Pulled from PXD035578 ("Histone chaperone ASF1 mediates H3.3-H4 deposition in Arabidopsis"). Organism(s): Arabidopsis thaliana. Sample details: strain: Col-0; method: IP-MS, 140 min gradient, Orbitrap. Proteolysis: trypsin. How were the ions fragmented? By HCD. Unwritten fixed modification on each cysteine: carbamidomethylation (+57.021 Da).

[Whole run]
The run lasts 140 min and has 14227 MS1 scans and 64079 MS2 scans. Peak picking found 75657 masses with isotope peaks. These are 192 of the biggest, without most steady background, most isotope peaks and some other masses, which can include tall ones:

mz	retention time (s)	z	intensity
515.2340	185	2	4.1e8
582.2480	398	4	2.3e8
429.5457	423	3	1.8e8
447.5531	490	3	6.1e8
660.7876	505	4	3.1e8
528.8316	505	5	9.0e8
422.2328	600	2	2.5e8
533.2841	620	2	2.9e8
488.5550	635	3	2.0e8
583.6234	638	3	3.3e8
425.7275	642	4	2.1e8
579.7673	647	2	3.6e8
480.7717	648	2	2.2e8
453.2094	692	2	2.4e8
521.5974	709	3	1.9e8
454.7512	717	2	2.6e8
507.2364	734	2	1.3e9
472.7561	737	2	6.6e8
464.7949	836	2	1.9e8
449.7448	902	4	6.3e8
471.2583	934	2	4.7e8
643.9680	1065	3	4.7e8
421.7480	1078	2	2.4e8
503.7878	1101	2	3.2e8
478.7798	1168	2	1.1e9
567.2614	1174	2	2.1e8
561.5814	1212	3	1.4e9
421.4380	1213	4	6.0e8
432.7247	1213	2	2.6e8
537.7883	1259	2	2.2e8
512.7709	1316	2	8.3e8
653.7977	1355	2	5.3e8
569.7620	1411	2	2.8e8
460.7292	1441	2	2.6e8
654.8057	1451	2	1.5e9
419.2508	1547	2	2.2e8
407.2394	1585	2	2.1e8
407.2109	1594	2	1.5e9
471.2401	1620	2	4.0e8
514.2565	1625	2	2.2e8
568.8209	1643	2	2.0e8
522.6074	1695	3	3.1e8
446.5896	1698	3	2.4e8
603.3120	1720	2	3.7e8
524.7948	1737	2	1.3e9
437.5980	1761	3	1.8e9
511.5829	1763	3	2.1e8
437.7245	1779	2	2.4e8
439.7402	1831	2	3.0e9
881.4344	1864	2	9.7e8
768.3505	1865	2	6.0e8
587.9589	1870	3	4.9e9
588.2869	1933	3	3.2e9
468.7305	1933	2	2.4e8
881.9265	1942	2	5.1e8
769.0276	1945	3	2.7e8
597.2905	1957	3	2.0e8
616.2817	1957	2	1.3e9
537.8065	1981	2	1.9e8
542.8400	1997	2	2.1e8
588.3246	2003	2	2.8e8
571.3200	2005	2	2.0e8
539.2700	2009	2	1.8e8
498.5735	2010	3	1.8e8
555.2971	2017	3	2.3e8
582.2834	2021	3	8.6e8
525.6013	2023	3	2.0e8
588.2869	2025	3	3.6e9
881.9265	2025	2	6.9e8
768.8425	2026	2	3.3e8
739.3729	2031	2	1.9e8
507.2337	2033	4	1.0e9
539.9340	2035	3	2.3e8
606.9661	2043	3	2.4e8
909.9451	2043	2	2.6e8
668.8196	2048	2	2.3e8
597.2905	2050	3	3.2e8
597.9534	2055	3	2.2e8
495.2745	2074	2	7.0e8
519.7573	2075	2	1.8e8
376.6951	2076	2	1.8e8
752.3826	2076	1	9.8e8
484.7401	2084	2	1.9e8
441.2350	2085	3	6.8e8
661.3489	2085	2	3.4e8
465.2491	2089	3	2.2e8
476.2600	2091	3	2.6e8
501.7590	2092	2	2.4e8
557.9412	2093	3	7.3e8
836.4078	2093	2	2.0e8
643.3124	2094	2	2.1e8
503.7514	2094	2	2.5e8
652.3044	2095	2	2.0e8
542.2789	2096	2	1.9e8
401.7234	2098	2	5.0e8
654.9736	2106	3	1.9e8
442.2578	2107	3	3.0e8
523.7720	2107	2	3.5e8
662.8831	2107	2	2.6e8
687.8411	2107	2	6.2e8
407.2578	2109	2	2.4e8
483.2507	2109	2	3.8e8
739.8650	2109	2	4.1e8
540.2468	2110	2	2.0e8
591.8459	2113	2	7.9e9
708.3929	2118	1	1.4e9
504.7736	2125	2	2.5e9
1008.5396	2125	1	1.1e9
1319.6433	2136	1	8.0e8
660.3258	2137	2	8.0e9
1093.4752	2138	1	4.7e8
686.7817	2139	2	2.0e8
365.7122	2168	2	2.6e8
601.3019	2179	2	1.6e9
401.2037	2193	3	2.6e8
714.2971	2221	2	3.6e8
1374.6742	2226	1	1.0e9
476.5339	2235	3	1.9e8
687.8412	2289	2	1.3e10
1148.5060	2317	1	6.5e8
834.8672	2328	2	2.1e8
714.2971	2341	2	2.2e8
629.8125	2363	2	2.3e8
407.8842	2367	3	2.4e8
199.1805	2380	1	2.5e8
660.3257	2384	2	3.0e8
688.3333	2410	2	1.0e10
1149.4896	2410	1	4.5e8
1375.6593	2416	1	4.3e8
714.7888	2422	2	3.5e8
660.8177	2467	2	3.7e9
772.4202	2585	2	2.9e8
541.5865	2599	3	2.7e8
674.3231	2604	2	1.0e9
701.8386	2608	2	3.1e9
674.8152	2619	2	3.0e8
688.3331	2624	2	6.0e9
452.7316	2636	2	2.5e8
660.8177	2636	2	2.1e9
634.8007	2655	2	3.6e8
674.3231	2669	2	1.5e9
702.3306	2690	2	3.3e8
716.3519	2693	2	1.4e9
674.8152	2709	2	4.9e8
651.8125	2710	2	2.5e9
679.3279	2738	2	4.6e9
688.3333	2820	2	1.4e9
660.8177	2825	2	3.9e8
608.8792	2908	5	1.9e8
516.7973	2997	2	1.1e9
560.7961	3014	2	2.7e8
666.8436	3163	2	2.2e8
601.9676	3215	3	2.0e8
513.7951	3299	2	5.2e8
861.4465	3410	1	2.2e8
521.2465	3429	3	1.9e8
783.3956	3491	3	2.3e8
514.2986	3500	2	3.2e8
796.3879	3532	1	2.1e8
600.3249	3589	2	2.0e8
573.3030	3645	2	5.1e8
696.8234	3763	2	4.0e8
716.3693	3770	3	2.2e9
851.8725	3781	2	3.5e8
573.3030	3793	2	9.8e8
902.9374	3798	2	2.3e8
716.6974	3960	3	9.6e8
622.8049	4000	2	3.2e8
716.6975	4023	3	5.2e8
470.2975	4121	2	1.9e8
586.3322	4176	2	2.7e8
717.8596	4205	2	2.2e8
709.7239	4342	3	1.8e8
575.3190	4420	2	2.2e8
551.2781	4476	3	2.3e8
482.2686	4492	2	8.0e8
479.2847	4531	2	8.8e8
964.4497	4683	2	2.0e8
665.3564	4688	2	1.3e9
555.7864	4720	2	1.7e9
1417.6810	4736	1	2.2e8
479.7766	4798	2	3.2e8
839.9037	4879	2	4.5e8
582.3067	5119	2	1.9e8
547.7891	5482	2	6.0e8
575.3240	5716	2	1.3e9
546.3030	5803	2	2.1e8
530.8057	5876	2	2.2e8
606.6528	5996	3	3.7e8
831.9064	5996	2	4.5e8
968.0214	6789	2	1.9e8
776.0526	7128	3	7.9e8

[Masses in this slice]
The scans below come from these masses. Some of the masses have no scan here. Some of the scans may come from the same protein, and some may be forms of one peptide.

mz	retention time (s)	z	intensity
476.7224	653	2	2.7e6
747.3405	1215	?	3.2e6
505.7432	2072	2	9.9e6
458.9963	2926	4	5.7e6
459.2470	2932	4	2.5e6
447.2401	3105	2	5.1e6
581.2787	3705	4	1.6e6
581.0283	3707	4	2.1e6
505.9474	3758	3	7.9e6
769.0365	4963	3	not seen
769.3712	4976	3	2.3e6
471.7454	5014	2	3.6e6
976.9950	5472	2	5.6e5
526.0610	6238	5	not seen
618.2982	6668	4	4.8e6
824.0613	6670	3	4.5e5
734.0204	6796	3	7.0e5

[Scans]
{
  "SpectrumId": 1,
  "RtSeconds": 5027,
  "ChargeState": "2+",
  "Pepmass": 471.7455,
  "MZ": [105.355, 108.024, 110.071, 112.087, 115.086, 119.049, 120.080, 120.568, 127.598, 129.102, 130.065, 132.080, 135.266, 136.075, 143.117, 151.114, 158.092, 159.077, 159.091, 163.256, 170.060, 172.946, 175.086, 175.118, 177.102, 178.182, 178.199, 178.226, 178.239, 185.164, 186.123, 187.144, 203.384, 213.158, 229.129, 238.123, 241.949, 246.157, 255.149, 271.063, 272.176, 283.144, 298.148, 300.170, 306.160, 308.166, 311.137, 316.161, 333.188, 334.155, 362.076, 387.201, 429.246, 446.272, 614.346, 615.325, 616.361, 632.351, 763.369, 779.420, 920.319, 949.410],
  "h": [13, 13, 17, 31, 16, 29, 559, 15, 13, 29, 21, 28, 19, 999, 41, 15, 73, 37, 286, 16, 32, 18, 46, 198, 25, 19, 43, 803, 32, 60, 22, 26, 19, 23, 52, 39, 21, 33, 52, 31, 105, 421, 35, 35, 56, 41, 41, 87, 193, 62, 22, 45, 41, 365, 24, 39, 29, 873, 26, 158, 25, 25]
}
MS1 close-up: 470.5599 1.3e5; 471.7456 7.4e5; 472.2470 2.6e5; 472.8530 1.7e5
Assignment: YFWLSAR, secure
Identified fragments:
Imm-Y	136.075
y5	632.351
Imm-F	120.080
a2	283.144
y4	446.272
Imm-W	159.091
y1	175.118
y3	333.188
y6	779.420
internal WL-28	272.176
y3-17	316.161
y1-17	158.092
internal FW	334.155
internal FW-28	306.160
y2-17	229.129
internal WLS	387.201
b2	311.137
y5-17^2+	308.166
y4-17	429.246
y5-17	615.325
internal SA	159.077
internal WL	300.170
y2	246.157
Imm-R-17	112.087
y5-18	614.346

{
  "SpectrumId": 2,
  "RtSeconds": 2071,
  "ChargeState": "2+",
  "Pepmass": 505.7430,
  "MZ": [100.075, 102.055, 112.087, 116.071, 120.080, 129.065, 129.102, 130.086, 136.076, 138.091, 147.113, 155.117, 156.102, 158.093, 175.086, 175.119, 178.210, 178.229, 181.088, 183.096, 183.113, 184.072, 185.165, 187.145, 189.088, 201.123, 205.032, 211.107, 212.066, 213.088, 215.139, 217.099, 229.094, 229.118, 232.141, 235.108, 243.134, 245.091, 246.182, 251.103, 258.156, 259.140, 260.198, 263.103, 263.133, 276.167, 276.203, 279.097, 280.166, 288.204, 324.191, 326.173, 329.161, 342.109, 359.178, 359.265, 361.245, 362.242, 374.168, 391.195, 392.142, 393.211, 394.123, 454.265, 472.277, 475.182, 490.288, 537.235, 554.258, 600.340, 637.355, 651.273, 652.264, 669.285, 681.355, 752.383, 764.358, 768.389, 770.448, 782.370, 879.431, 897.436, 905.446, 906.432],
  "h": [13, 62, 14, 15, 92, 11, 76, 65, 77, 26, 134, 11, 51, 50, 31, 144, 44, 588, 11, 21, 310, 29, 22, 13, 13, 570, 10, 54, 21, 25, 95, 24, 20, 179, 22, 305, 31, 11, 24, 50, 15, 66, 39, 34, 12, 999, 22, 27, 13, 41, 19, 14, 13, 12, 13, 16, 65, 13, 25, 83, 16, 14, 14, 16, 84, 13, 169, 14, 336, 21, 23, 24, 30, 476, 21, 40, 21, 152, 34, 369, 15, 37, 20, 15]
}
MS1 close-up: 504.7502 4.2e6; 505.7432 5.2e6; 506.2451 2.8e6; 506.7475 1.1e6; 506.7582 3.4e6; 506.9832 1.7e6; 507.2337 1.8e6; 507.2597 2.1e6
Assignment: EVLDYDTR, secure
Identified fragments:
y2	276.167
a2	201.123
y5	669.285
y6	782.370
y4	554.258
b2	229.118
y1	175.119
y3	391.195
Imm-Y	136.076
y2-17	259.140
a1	102.055
b2-18	211.107
y1-17	158.093
internal DY-28	251.103
y5-17	652.264
internal DY	279.097
y3-17	374.168
y5-18	651.273
y6-18	764.358
b3-18	324.191
y2-18	258.156
y4-17	537.235
Imm-R-17	112.087
internal DYD	394.123

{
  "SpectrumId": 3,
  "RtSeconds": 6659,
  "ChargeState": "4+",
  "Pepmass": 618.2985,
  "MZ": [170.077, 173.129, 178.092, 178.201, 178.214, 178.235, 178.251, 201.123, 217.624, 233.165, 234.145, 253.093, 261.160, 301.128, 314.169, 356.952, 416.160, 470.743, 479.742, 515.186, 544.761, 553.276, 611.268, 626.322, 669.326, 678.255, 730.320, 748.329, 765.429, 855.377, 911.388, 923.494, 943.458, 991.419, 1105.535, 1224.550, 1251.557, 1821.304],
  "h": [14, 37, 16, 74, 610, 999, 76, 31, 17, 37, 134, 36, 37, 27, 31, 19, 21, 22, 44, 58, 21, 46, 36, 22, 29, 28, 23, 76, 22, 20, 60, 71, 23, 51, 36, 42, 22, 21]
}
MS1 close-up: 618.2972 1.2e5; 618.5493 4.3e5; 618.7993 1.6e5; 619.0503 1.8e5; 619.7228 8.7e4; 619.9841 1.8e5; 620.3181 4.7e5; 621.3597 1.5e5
Assignment: DRKPECSLFLAELYHDFDSK, probable
Identified fragments:
y2	234.145
y6	748.329
y7	911.388
y10	1224.550
y5	611.268
y11^2+	669.326
y6-18	730.320
b5	626.322
b7-18	855.377

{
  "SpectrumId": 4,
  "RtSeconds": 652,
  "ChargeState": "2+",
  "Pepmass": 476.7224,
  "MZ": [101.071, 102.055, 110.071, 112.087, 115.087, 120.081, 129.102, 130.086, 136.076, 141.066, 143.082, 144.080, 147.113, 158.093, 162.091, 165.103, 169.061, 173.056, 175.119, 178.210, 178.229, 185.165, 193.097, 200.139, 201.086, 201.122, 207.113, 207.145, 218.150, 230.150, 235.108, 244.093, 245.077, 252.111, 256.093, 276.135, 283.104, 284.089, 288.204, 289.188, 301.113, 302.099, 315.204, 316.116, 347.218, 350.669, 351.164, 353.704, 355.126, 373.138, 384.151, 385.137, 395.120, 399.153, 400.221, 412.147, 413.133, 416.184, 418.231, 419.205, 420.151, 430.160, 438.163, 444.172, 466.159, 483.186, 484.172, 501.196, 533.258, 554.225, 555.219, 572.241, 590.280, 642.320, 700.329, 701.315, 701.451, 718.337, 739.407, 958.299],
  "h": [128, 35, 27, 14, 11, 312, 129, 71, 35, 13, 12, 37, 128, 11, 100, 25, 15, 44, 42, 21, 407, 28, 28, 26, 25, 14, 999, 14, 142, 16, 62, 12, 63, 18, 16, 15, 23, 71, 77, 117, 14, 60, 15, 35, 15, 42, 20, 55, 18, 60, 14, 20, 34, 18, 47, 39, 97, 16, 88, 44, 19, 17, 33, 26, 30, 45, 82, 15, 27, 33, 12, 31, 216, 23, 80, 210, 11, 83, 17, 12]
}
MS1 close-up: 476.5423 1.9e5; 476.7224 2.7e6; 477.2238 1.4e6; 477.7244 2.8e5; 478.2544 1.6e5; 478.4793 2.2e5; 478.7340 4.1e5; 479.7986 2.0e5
Assignment: SFQGDEAAK, secure
Identified fragments:
a2	207.113
Imm-F	120.081
y6	590.280
y7-17	701.315
y2	218.150
y1-18	129.102
Imm-Q	101.071
y1	147.113
y3	289.188
y4	418.231
y7	718.337
y7-18	700.329
internal GDE-18	284.089
y1-17	130.086
internal DE	245.077
b2	235.108
internal GDEA	373.138
internal GDE	302.099
y4-18	400.221
internal GD	173.056
y7-18^2+	350.669
Imm-E	102.055
internal DEA	316.116
y5	533.258
y2-18	200.139
internal EA	201.086
internal QGDE	430.160
internal FQ	276.135
y2-17	201.122
internal QGD	301.113
internal AA	143.082
internal AA-28	115.087

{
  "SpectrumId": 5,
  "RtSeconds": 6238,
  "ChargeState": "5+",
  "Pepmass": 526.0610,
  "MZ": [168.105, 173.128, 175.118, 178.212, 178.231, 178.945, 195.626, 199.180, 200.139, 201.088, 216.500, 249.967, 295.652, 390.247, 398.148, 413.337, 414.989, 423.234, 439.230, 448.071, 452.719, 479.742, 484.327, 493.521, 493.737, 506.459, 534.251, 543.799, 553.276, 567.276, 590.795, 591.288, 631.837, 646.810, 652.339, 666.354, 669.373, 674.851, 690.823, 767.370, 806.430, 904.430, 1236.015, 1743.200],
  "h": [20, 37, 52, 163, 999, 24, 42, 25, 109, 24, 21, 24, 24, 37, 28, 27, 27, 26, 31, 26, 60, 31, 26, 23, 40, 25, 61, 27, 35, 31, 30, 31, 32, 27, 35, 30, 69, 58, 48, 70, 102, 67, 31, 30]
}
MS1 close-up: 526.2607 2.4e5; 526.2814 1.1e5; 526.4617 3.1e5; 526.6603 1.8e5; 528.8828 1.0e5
Against scan 3, the neutral mass is about 156.10 Da heavier. Shifted by that mass: that scan's y2 to 390.247 (y3 here), y5 to 767.370 (y6 here), y6 to 904.430 (y7 here).
Assignment: DRKPECSLFLAELYHDFDSKR, secure
Identified fragments:
y6	767.370
y7	904.430
y8^2+	534.251
y7^2+	452.719
y1	175.118
y11^2+	690.823
y3^2+	195.626
b8^2+	493.737
y3	390.247
y5	652.339
b9^2+	567.276
y9^2+	590.795
y10-17^2+	646.810

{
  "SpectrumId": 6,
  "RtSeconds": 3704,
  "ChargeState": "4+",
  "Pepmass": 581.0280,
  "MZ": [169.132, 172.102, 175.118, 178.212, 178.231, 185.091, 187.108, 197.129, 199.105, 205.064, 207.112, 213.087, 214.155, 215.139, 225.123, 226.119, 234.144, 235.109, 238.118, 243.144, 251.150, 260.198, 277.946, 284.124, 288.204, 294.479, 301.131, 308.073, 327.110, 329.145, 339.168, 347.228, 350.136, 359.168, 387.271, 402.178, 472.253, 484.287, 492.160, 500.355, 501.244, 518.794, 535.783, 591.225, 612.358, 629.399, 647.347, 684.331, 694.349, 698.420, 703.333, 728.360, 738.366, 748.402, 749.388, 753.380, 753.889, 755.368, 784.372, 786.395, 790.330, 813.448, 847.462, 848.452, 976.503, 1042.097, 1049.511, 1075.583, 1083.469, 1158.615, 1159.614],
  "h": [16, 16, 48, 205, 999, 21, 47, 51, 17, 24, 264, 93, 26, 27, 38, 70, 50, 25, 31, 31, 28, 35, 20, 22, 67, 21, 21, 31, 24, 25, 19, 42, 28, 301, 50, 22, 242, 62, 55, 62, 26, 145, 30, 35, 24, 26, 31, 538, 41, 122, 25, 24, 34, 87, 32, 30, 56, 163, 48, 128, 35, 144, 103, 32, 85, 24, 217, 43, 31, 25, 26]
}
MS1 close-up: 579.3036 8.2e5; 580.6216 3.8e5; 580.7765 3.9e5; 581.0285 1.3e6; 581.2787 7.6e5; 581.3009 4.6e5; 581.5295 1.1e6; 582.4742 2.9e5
Assignment: RSDIPDAPSCM(+15.99)VEVTYHLSK, secure
Identified fragments:
b6	684.331
b3	359.168
b4	472.253
b7	755.368
y7	847.462
y6	748.402
y8	976.503
y4	484.287
internal PSCM(+15.99)	492.160
y2	234.144
y9	1075.583
y3	347.228
internal PSCM(+15.99)V	591.225
y5	647.347
y10-64 isotope	1159.614
internal VTYH	501.244
y10-64	1158.615
internal TYH	402.178
internal PDA	284.124

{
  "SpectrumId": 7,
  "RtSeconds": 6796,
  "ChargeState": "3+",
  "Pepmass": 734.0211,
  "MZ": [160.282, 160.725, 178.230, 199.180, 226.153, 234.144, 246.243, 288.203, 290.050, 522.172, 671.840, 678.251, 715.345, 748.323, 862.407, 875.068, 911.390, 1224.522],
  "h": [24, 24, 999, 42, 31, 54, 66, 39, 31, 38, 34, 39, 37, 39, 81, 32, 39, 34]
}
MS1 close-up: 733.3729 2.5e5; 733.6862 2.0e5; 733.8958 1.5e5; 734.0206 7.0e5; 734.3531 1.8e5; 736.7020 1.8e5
Assignment: KPECSLFLAELYHDFDSK via the M+1 peak, probable
Identified fragments:
b7	862.407
y2	234.144
y7	911.390
y6	748.323
b6	715.345
b2	226.153

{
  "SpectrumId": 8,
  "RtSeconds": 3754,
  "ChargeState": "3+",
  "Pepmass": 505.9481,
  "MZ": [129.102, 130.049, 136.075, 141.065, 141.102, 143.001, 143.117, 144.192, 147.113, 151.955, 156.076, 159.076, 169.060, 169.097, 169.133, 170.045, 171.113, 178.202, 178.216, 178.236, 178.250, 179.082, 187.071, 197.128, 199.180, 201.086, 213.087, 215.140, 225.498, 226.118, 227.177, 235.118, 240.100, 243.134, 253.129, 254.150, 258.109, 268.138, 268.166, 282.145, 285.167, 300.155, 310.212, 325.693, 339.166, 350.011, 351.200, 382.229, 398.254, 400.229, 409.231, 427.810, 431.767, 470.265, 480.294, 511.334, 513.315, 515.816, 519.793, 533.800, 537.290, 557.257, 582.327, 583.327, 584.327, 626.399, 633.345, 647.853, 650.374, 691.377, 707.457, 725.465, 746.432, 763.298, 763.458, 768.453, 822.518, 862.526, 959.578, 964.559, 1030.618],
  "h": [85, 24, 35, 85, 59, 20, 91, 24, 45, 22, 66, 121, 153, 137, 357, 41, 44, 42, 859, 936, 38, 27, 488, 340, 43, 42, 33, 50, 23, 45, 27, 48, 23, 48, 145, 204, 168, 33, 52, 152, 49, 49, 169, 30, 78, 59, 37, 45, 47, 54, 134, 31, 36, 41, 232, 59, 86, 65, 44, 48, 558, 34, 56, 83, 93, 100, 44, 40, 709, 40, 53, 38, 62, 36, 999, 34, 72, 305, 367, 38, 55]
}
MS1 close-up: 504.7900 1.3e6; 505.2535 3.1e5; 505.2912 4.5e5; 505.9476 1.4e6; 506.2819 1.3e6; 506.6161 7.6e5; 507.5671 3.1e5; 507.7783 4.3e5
Assignment: EGIGEAPVLIQRPH, secure
Identified fragments:
y6	763.458
y5	650.374
y4	537.290
b2	187.071
y8	959.578
internal PV-28	169.133
internal PV	197.128
y7	862.526
y8^2+	480.294
internal PVL	310.212
internal GEA	258.109
b2-18	169.060
b3-18	282.145
y2	253.129
internal AP	169.097
y3	409.231
a2	159.076
internal GI-28	143.117
b4-18	339.166
y1	156.076
y9^2+	515.816
y6-17	746.432
internal LIQR	511.334
internal AP-28	141.102
y9	1030.618
internal PVLIQR	707.457
internal APV	268.166
internal QR	285.167
b3	300.155
y2-18	235.118
internal IQR	398.254
y6^2+	382.229
y5-17	633.345
internal GI	171.113
internal LI-28	199.180
internal EA	201.086
y7^2+	431.767
b6	557.257
y5^2+	325.693
internal LI	227.177
internal GEA-18	240.100

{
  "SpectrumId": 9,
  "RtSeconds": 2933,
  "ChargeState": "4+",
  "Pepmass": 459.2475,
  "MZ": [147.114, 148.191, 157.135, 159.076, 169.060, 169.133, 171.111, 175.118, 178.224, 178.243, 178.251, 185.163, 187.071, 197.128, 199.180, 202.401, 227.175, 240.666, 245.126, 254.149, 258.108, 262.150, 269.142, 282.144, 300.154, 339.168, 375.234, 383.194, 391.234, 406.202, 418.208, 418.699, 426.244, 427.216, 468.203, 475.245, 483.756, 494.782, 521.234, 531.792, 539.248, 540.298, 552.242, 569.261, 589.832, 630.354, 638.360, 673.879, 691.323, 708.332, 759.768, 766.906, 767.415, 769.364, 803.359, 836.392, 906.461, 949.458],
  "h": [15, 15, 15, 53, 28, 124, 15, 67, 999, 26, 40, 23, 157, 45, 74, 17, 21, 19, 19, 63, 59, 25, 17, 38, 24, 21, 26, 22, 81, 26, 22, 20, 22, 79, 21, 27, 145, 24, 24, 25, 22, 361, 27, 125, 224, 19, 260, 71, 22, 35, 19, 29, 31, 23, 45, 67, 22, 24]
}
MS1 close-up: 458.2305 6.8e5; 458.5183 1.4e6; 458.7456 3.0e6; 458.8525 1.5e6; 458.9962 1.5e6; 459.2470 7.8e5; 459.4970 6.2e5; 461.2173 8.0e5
Assignment: EGIGEAPVLIQRPHCR via the M+2 peak, secure
Identified fragments:
y8^2+	540.298
y10^2+	638.360
y9^2+	589.832
b2	187.071
y7^2+	483.756
y4	569.261
internal PV-28	169.133
y6^2+	427.216
internal LI-28	199.180
y11^2+	673.879
y6-17	836.392
y1	175.118
internal GEA	258.108
a2	159.076
internal PV	197.128
b3-18	282.144
y5-17	708.332
y13^2+	766.906
b2-18	169.060
y7-17^2+	475.245
y4-17	552.242
y8-17^2+	531.792
b3	300.154
b6-18	539.248
b4-18	339.168
internal LI	227.175
b5-18	468.203
y6-17^2+	418.699
internal GI	171.111

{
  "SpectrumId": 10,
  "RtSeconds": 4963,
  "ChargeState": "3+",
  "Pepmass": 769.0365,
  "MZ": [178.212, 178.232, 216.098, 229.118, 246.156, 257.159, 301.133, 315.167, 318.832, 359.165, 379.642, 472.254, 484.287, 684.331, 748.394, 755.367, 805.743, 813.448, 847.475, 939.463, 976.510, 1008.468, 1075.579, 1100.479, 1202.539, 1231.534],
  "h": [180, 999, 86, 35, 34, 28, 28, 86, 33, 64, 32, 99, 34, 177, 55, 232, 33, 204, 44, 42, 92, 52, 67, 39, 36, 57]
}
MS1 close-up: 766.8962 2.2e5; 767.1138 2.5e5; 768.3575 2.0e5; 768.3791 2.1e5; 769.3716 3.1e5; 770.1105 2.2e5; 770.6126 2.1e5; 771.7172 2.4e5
Relative to scan 6, this peptide measures about 16.00 Da lighter. The peaks in common include scan 6's b4, b6, b7, y4, y6, y7, y8 and y9.
Assignment: RSDIPDAPSCMVEVTYHLSK, secure
Identified fragments:
b7	755.367
b6	684.331
b4	472.254
y8	976.510
y9	1075.579
b3	359.165
y6	748.394
y7	847.475
b9	939.463
y4	484.287

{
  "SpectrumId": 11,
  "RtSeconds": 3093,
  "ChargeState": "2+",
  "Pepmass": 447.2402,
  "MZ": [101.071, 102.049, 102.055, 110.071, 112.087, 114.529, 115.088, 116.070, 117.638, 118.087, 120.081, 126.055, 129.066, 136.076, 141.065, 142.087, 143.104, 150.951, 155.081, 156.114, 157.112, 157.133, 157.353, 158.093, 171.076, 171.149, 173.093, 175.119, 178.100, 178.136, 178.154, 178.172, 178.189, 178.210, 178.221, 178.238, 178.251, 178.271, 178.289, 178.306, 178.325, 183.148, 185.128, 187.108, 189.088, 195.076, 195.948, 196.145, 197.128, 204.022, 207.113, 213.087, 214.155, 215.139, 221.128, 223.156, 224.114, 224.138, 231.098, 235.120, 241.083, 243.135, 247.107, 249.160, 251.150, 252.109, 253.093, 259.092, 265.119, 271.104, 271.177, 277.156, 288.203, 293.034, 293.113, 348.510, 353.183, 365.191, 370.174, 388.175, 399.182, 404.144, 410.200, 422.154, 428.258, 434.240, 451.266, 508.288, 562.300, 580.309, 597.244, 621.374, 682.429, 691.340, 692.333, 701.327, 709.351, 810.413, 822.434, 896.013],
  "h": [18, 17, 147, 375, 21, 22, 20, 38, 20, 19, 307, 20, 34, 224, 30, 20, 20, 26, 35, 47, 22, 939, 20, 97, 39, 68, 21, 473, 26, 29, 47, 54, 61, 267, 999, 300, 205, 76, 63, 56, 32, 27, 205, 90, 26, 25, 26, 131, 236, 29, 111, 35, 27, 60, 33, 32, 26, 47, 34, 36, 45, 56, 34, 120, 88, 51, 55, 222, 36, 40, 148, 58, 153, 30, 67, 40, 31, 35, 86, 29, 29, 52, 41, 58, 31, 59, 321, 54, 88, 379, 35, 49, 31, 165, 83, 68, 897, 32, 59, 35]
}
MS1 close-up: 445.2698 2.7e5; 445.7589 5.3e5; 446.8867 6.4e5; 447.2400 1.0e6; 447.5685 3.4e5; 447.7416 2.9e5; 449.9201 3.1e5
Assignment: ALEEYLR, secure
Identified fragments:
a2	157.133
y5	709.351
y1	175.119
y4	580.309
y3	451.266
Imm-Y	136.076
internal EE	259.092
b2	185.128
y5-18	691.340
y2	288.203
y2-17	271.177
Imm-E	102.055
internal YL-28	249.160
y1-17	158.093
y4-18	562.300
internal EY	293.113
internal LE-28	215.139
y6	822.434
y3-17	434.240
internal YL	277.156
internal EEY	422.154
internal LE	243.135
internal EEY-18	404.144
internal EE-18	241.083
internal EY-28	265.119
internal EE-28	231.098
Imm-R-17	112.087

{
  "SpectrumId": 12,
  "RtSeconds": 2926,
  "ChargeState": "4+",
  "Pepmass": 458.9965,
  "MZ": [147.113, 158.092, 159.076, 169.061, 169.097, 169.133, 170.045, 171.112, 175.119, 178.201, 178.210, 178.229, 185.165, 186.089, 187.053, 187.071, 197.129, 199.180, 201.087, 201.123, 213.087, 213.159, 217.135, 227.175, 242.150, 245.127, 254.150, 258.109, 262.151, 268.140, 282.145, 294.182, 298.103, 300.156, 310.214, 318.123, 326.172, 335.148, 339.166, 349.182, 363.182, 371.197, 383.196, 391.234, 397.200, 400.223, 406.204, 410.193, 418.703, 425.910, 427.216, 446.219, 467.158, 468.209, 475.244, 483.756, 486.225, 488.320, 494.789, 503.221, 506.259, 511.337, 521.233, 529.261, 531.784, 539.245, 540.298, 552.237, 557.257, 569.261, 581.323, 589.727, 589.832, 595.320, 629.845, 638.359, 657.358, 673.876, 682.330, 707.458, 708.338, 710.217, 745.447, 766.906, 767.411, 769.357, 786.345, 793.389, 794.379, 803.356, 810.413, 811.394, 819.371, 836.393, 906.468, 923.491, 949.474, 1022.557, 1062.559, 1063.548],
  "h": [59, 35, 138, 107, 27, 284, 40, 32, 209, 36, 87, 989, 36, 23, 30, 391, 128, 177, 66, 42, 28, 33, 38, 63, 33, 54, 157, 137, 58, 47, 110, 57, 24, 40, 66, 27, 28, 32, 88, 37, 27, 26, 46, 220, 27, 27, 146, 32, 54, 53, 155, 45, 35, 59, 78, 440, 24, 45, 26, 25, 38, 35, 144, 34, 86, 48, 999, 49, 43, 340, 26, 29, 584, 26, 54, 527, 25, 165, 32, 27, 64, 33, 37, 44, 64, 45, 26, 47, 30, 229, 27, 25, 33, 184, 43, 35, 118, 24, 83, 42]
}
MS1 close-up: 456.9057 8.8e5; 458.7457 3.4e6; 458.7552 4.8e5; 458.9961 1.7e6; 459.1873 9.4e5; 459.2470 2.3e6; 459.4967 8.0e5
Assignment: EGIGEAPVLIQRPHCR via the M+1 peak, secure
Identified fragments:
y8^2+	540.298
y9^2+	589.832
y10^2+	638.359
y7^2+	483.756
b2	187.071
y4	569.261
internal PV-28	169.133
y1	175.119
y6-17	836.393
internal LI-28	199.180
y11^2+	673.876
y6^2+	427.216
a2	159.076
internal GEA	258.109
internal PV	197.129
y7-17	949.474
b3-18	282.145
b2-18	169.061
b4-18	339.166
y8-17^2+	531.784
y8-17	1062.559
y7-17^2+	475.244
internal EA	201.087
internal PVL	310.214
y13^2+ isotope	767.411
y5-17	708.338
internal LI	227.175
b5-18	468.209
y10-17^2+	629.845
y6-17^2+	418.703
y10^3+	425.910
y4-17	552.237
b6-18	539.245
y13^2+	766.906
b6	557.257
b3	300.156
internal VL-28	185.165
internal LIQR	511.337
y1-17	158.092
a6	529.261
internal IQ	242.150
internal VL	213.159
y2	335.148
internal GI	171.112
y5^2+	363.182
internal AP	169.097
internal PVLIQR	707.458
y2-17	318.123
y9-17^2+	581.323
b5	486.225

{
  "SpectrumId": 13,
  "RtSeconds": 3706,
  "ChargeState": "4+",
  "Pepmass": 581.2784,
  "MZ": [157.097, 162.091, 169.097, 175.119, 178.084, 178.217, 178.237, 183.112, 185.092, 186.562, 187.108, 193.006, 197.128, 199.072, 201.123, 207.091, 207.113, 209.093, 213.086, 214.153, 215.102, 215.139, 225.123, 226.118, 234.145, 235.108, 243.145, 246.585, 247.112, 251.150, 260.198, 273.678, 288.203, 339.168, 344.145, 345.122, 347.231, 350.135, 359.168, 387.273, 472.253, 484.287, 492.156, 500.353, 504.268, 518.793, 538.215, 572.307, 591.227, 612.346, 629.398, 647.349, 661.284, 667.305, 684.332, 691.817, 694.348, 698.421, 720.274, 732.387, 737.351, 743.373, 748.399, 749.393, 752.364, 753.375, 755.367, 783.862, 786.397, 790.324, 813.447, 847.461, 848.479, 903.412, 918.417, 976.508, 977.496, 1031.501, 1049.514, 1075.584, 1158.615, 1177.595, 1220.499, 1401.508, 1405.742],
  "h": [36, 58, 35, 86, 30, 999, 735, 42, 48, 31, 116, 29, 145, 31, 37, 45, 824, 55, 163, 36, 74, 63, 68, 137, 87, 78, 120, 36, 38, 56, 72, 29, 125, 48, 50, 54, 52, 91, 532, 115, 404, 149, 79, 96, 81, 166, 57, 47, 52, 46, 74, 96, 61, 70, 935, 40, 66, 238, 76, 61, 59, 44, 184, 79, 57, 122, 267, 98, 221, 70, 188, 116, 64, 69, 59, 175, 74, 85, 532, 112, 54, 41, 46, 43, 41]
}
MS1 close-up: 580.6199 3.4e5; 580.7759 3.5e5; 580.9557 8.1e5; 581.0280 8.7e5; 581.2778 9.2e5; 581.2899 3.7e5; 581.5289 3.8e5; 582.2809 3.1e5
Assignment: RSDIPDAPSCM(+15.99)VEVTYHLSK via the M+1 peak, secure
Identified fragments:
b6	684.332
b3	359.168
b4	472.253
b7	755.367
y6	748.399
y8	976.508
y4	484.287
y7	847.461
y9	1075.584
y13^2+	783.862
y5	647.349
y2	234.145
internal PSCM(+15.99)	492.156
internal PSCM(+15.99)VE	720.274
b6-17	667.305
b7-18	737.351
internal PSC	345.122
y10-64	1158.615
y3	347.231
internal PSCM(+15.99)V	591.227
y11^2+	691.817

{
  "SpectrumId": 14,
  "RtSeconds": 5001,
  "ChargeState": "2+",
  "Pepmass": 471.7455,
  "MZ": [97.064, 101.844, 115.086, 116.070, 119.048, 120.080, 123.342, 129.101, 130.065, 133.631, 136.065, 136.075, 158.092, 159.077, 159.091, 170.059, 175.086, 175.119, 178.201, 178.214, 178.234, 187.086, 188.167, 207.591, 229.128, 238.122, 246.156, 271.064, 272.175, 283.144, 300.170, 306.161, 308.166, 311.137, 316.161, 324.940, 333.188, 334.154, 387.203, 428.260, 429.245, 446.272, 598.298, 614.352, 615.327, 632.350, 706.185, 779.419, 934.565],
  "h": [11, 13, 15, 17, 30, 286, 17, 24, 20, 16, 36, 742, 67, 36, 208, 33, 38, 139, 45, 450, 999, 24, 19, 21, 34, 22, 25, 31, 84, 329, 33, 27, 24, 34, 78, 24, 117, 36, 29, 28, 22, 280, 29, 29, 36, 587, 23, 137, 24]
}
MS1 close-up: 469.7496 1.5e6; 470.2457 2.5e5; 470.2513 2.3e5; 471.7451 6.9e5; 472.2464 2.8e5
The same precursor as scan 1 and at about the same time. Recurring here: scan 1's b2, y1, y2, y3, y4, y5 and y6.
Assignment: YFWLSAR, secure
Identified fragments:
Imm-Y	136.075
y5	632.350
a2	283.144
Imm-F	120.080
y4	446.272
Imm-W	159.091
y1	175.119
y6	779.419
y3	333.188
internal WL-28	272.175
y3-17	316.161
y1-17	158.092
internal SA	159.077
y5-17	615.327
internal FW	334.154
b2	311.137
y2-17	229.128
internal WL	300.170
internal WLS	387.203
y4-18	428.260
internal FW-28	306.161
y2	246.156
y5-17^2+	308.166
y4-17	429.245

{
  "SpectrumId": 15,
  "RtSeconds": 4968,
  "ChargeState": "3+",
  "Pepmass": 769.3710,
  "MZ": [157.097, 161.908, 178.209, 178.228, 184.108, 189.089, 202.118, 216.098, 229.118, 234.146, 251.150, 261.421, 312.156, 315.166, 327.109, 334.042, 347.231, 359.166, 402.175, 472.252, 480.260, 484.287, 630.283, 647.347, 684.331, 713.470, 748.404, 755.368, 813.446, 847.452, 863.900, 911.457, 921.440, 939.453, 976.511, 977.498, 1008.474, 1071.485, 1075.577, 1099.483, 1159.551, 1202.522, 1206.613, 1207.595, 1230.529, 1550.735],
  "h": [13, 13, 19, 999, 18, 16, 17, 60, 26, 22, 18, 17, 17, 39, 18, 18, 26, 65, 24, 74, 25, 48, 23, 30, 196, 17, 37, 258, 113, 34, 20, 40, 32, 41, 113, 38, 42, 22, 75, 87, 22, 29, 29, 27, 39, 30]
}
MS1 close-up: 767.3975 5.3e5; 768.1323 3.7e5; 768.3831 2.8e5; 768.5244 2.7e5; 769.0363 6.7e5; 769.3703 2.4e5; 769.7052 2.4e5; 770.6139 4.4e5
Assignment: RSDIPDAPSCMVEVTYHLSK via the M+1 peak, secure
Identified fragments:
b7	755.368
b6	684.331
y8	976.511
b10	1099.483
y9	1075.577
b4	472.252
b3	359.166
y4	484.287
b9	939.453
a9	911.457
b11	1230.529
y6	748.404
b9-18	921.440
y13	1550.735
y5	647.347
a11	1202.522
y10	1206.613
internal DI	229.118
y3	347.231
internal TYH	402.175
b19-17^2+	1071.485
y2	234.146
internal HL	251.150

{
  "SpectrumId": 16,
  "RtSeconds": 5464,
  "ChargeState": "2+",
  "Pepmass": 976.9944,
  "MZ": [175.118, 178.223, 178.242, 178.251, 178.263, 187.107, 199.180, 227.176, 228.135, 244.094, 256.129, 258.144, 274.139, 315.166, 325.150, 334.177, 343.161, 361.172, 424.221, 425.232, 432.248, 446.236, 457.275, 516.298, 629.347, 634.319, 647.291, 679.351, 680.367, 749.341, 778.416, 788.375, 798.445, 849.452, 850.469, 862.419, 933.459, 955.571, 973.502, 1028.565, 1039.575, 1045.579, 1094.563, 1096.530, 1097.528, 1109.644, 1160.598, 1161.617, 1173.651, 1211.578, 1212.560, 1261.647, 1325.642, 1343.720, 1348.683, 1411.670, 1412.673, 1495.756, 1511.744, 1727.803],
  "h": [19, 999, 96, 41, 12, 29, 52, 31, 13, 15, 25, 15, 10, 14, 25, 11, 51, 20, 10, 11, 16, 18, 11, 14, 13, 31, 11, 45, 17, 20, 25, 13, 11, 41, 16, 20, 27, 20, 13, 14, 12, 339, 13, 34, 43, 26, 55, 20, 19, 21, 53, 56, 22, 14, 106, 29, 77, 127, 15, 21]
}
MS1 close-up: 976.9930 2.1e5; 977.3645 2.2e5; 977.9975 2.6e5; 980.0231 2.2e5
Assignment: IIESVSLDYAIDSTPSSR, probable
Identified fragments:
a2	199.180
y10 isotope	1097.528
y10	1096.530
y6	634.319
b2	227.176
y13	1411.670
y9	933.459
y11	1211.578
y8	862.419
y7	749.341
y1	175.118
y4	446.236
b6	629.347
b4-18	425.232

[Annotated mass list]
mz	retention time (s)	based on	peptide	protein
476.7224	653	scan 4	SFQGDEAAK	CABIN1
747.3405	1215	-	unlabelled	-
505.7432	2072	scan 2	EVLDYDTR	CABIN1
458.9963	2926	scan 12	EGIGEAPVLIQRPHCR via the M+1 peak	CABIN1
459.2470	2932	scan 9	EGIGEAPVLIQRPHCR via the M+2 peak	CABIN1
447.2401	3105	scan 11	ALEEYLR	CABIN1
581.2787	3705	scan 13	RSDIPDAPSCM(+15.99)VEVTYHLSK via the M+1 peak	CABIN1
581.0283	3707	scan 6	RSDIPDAPSCM(+15.99)VEVTYHLSK	CABIN1
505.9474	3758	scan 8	EGIGEAPVLIQRPH	CABIN1
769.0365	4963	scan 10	RSDIPDAPSCMVEVTYHLSK	CABIN1
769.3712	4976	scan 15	RSDIPDAPSCMVEVTYHLSK via the M+1 peak	CABIN1
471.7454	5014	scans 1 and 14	YFWLSAR	CABIN1
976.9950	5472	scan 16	IIESVSLDYAIDSTPSSR	CABIN1
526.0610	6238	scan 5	DRKPECSLFLAELYHDFDSKR	CABIN1
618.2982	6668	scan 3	DRKPECSLFLAELYHDFDSK	CABIN1
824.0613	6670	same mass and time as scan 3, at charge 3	DRKPECSLFLAELYHDFDSK	CABIN1
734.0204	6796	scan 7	KPECSLFLAELYHDFDSK via the M+1 peak	CABIN1

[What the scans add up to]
- Scans 1, 2, 3, 4, 5, 6, 7, 8, 9, 10, 11, 12, 13, 14, 15 and 16: 11 peptides of Calcineurin-binding protein 1 (CABIN1, F4JV59). These scans cover residues 455-512, 523-539, 545-551, 562-568 and 576-591 of its 1863 residues.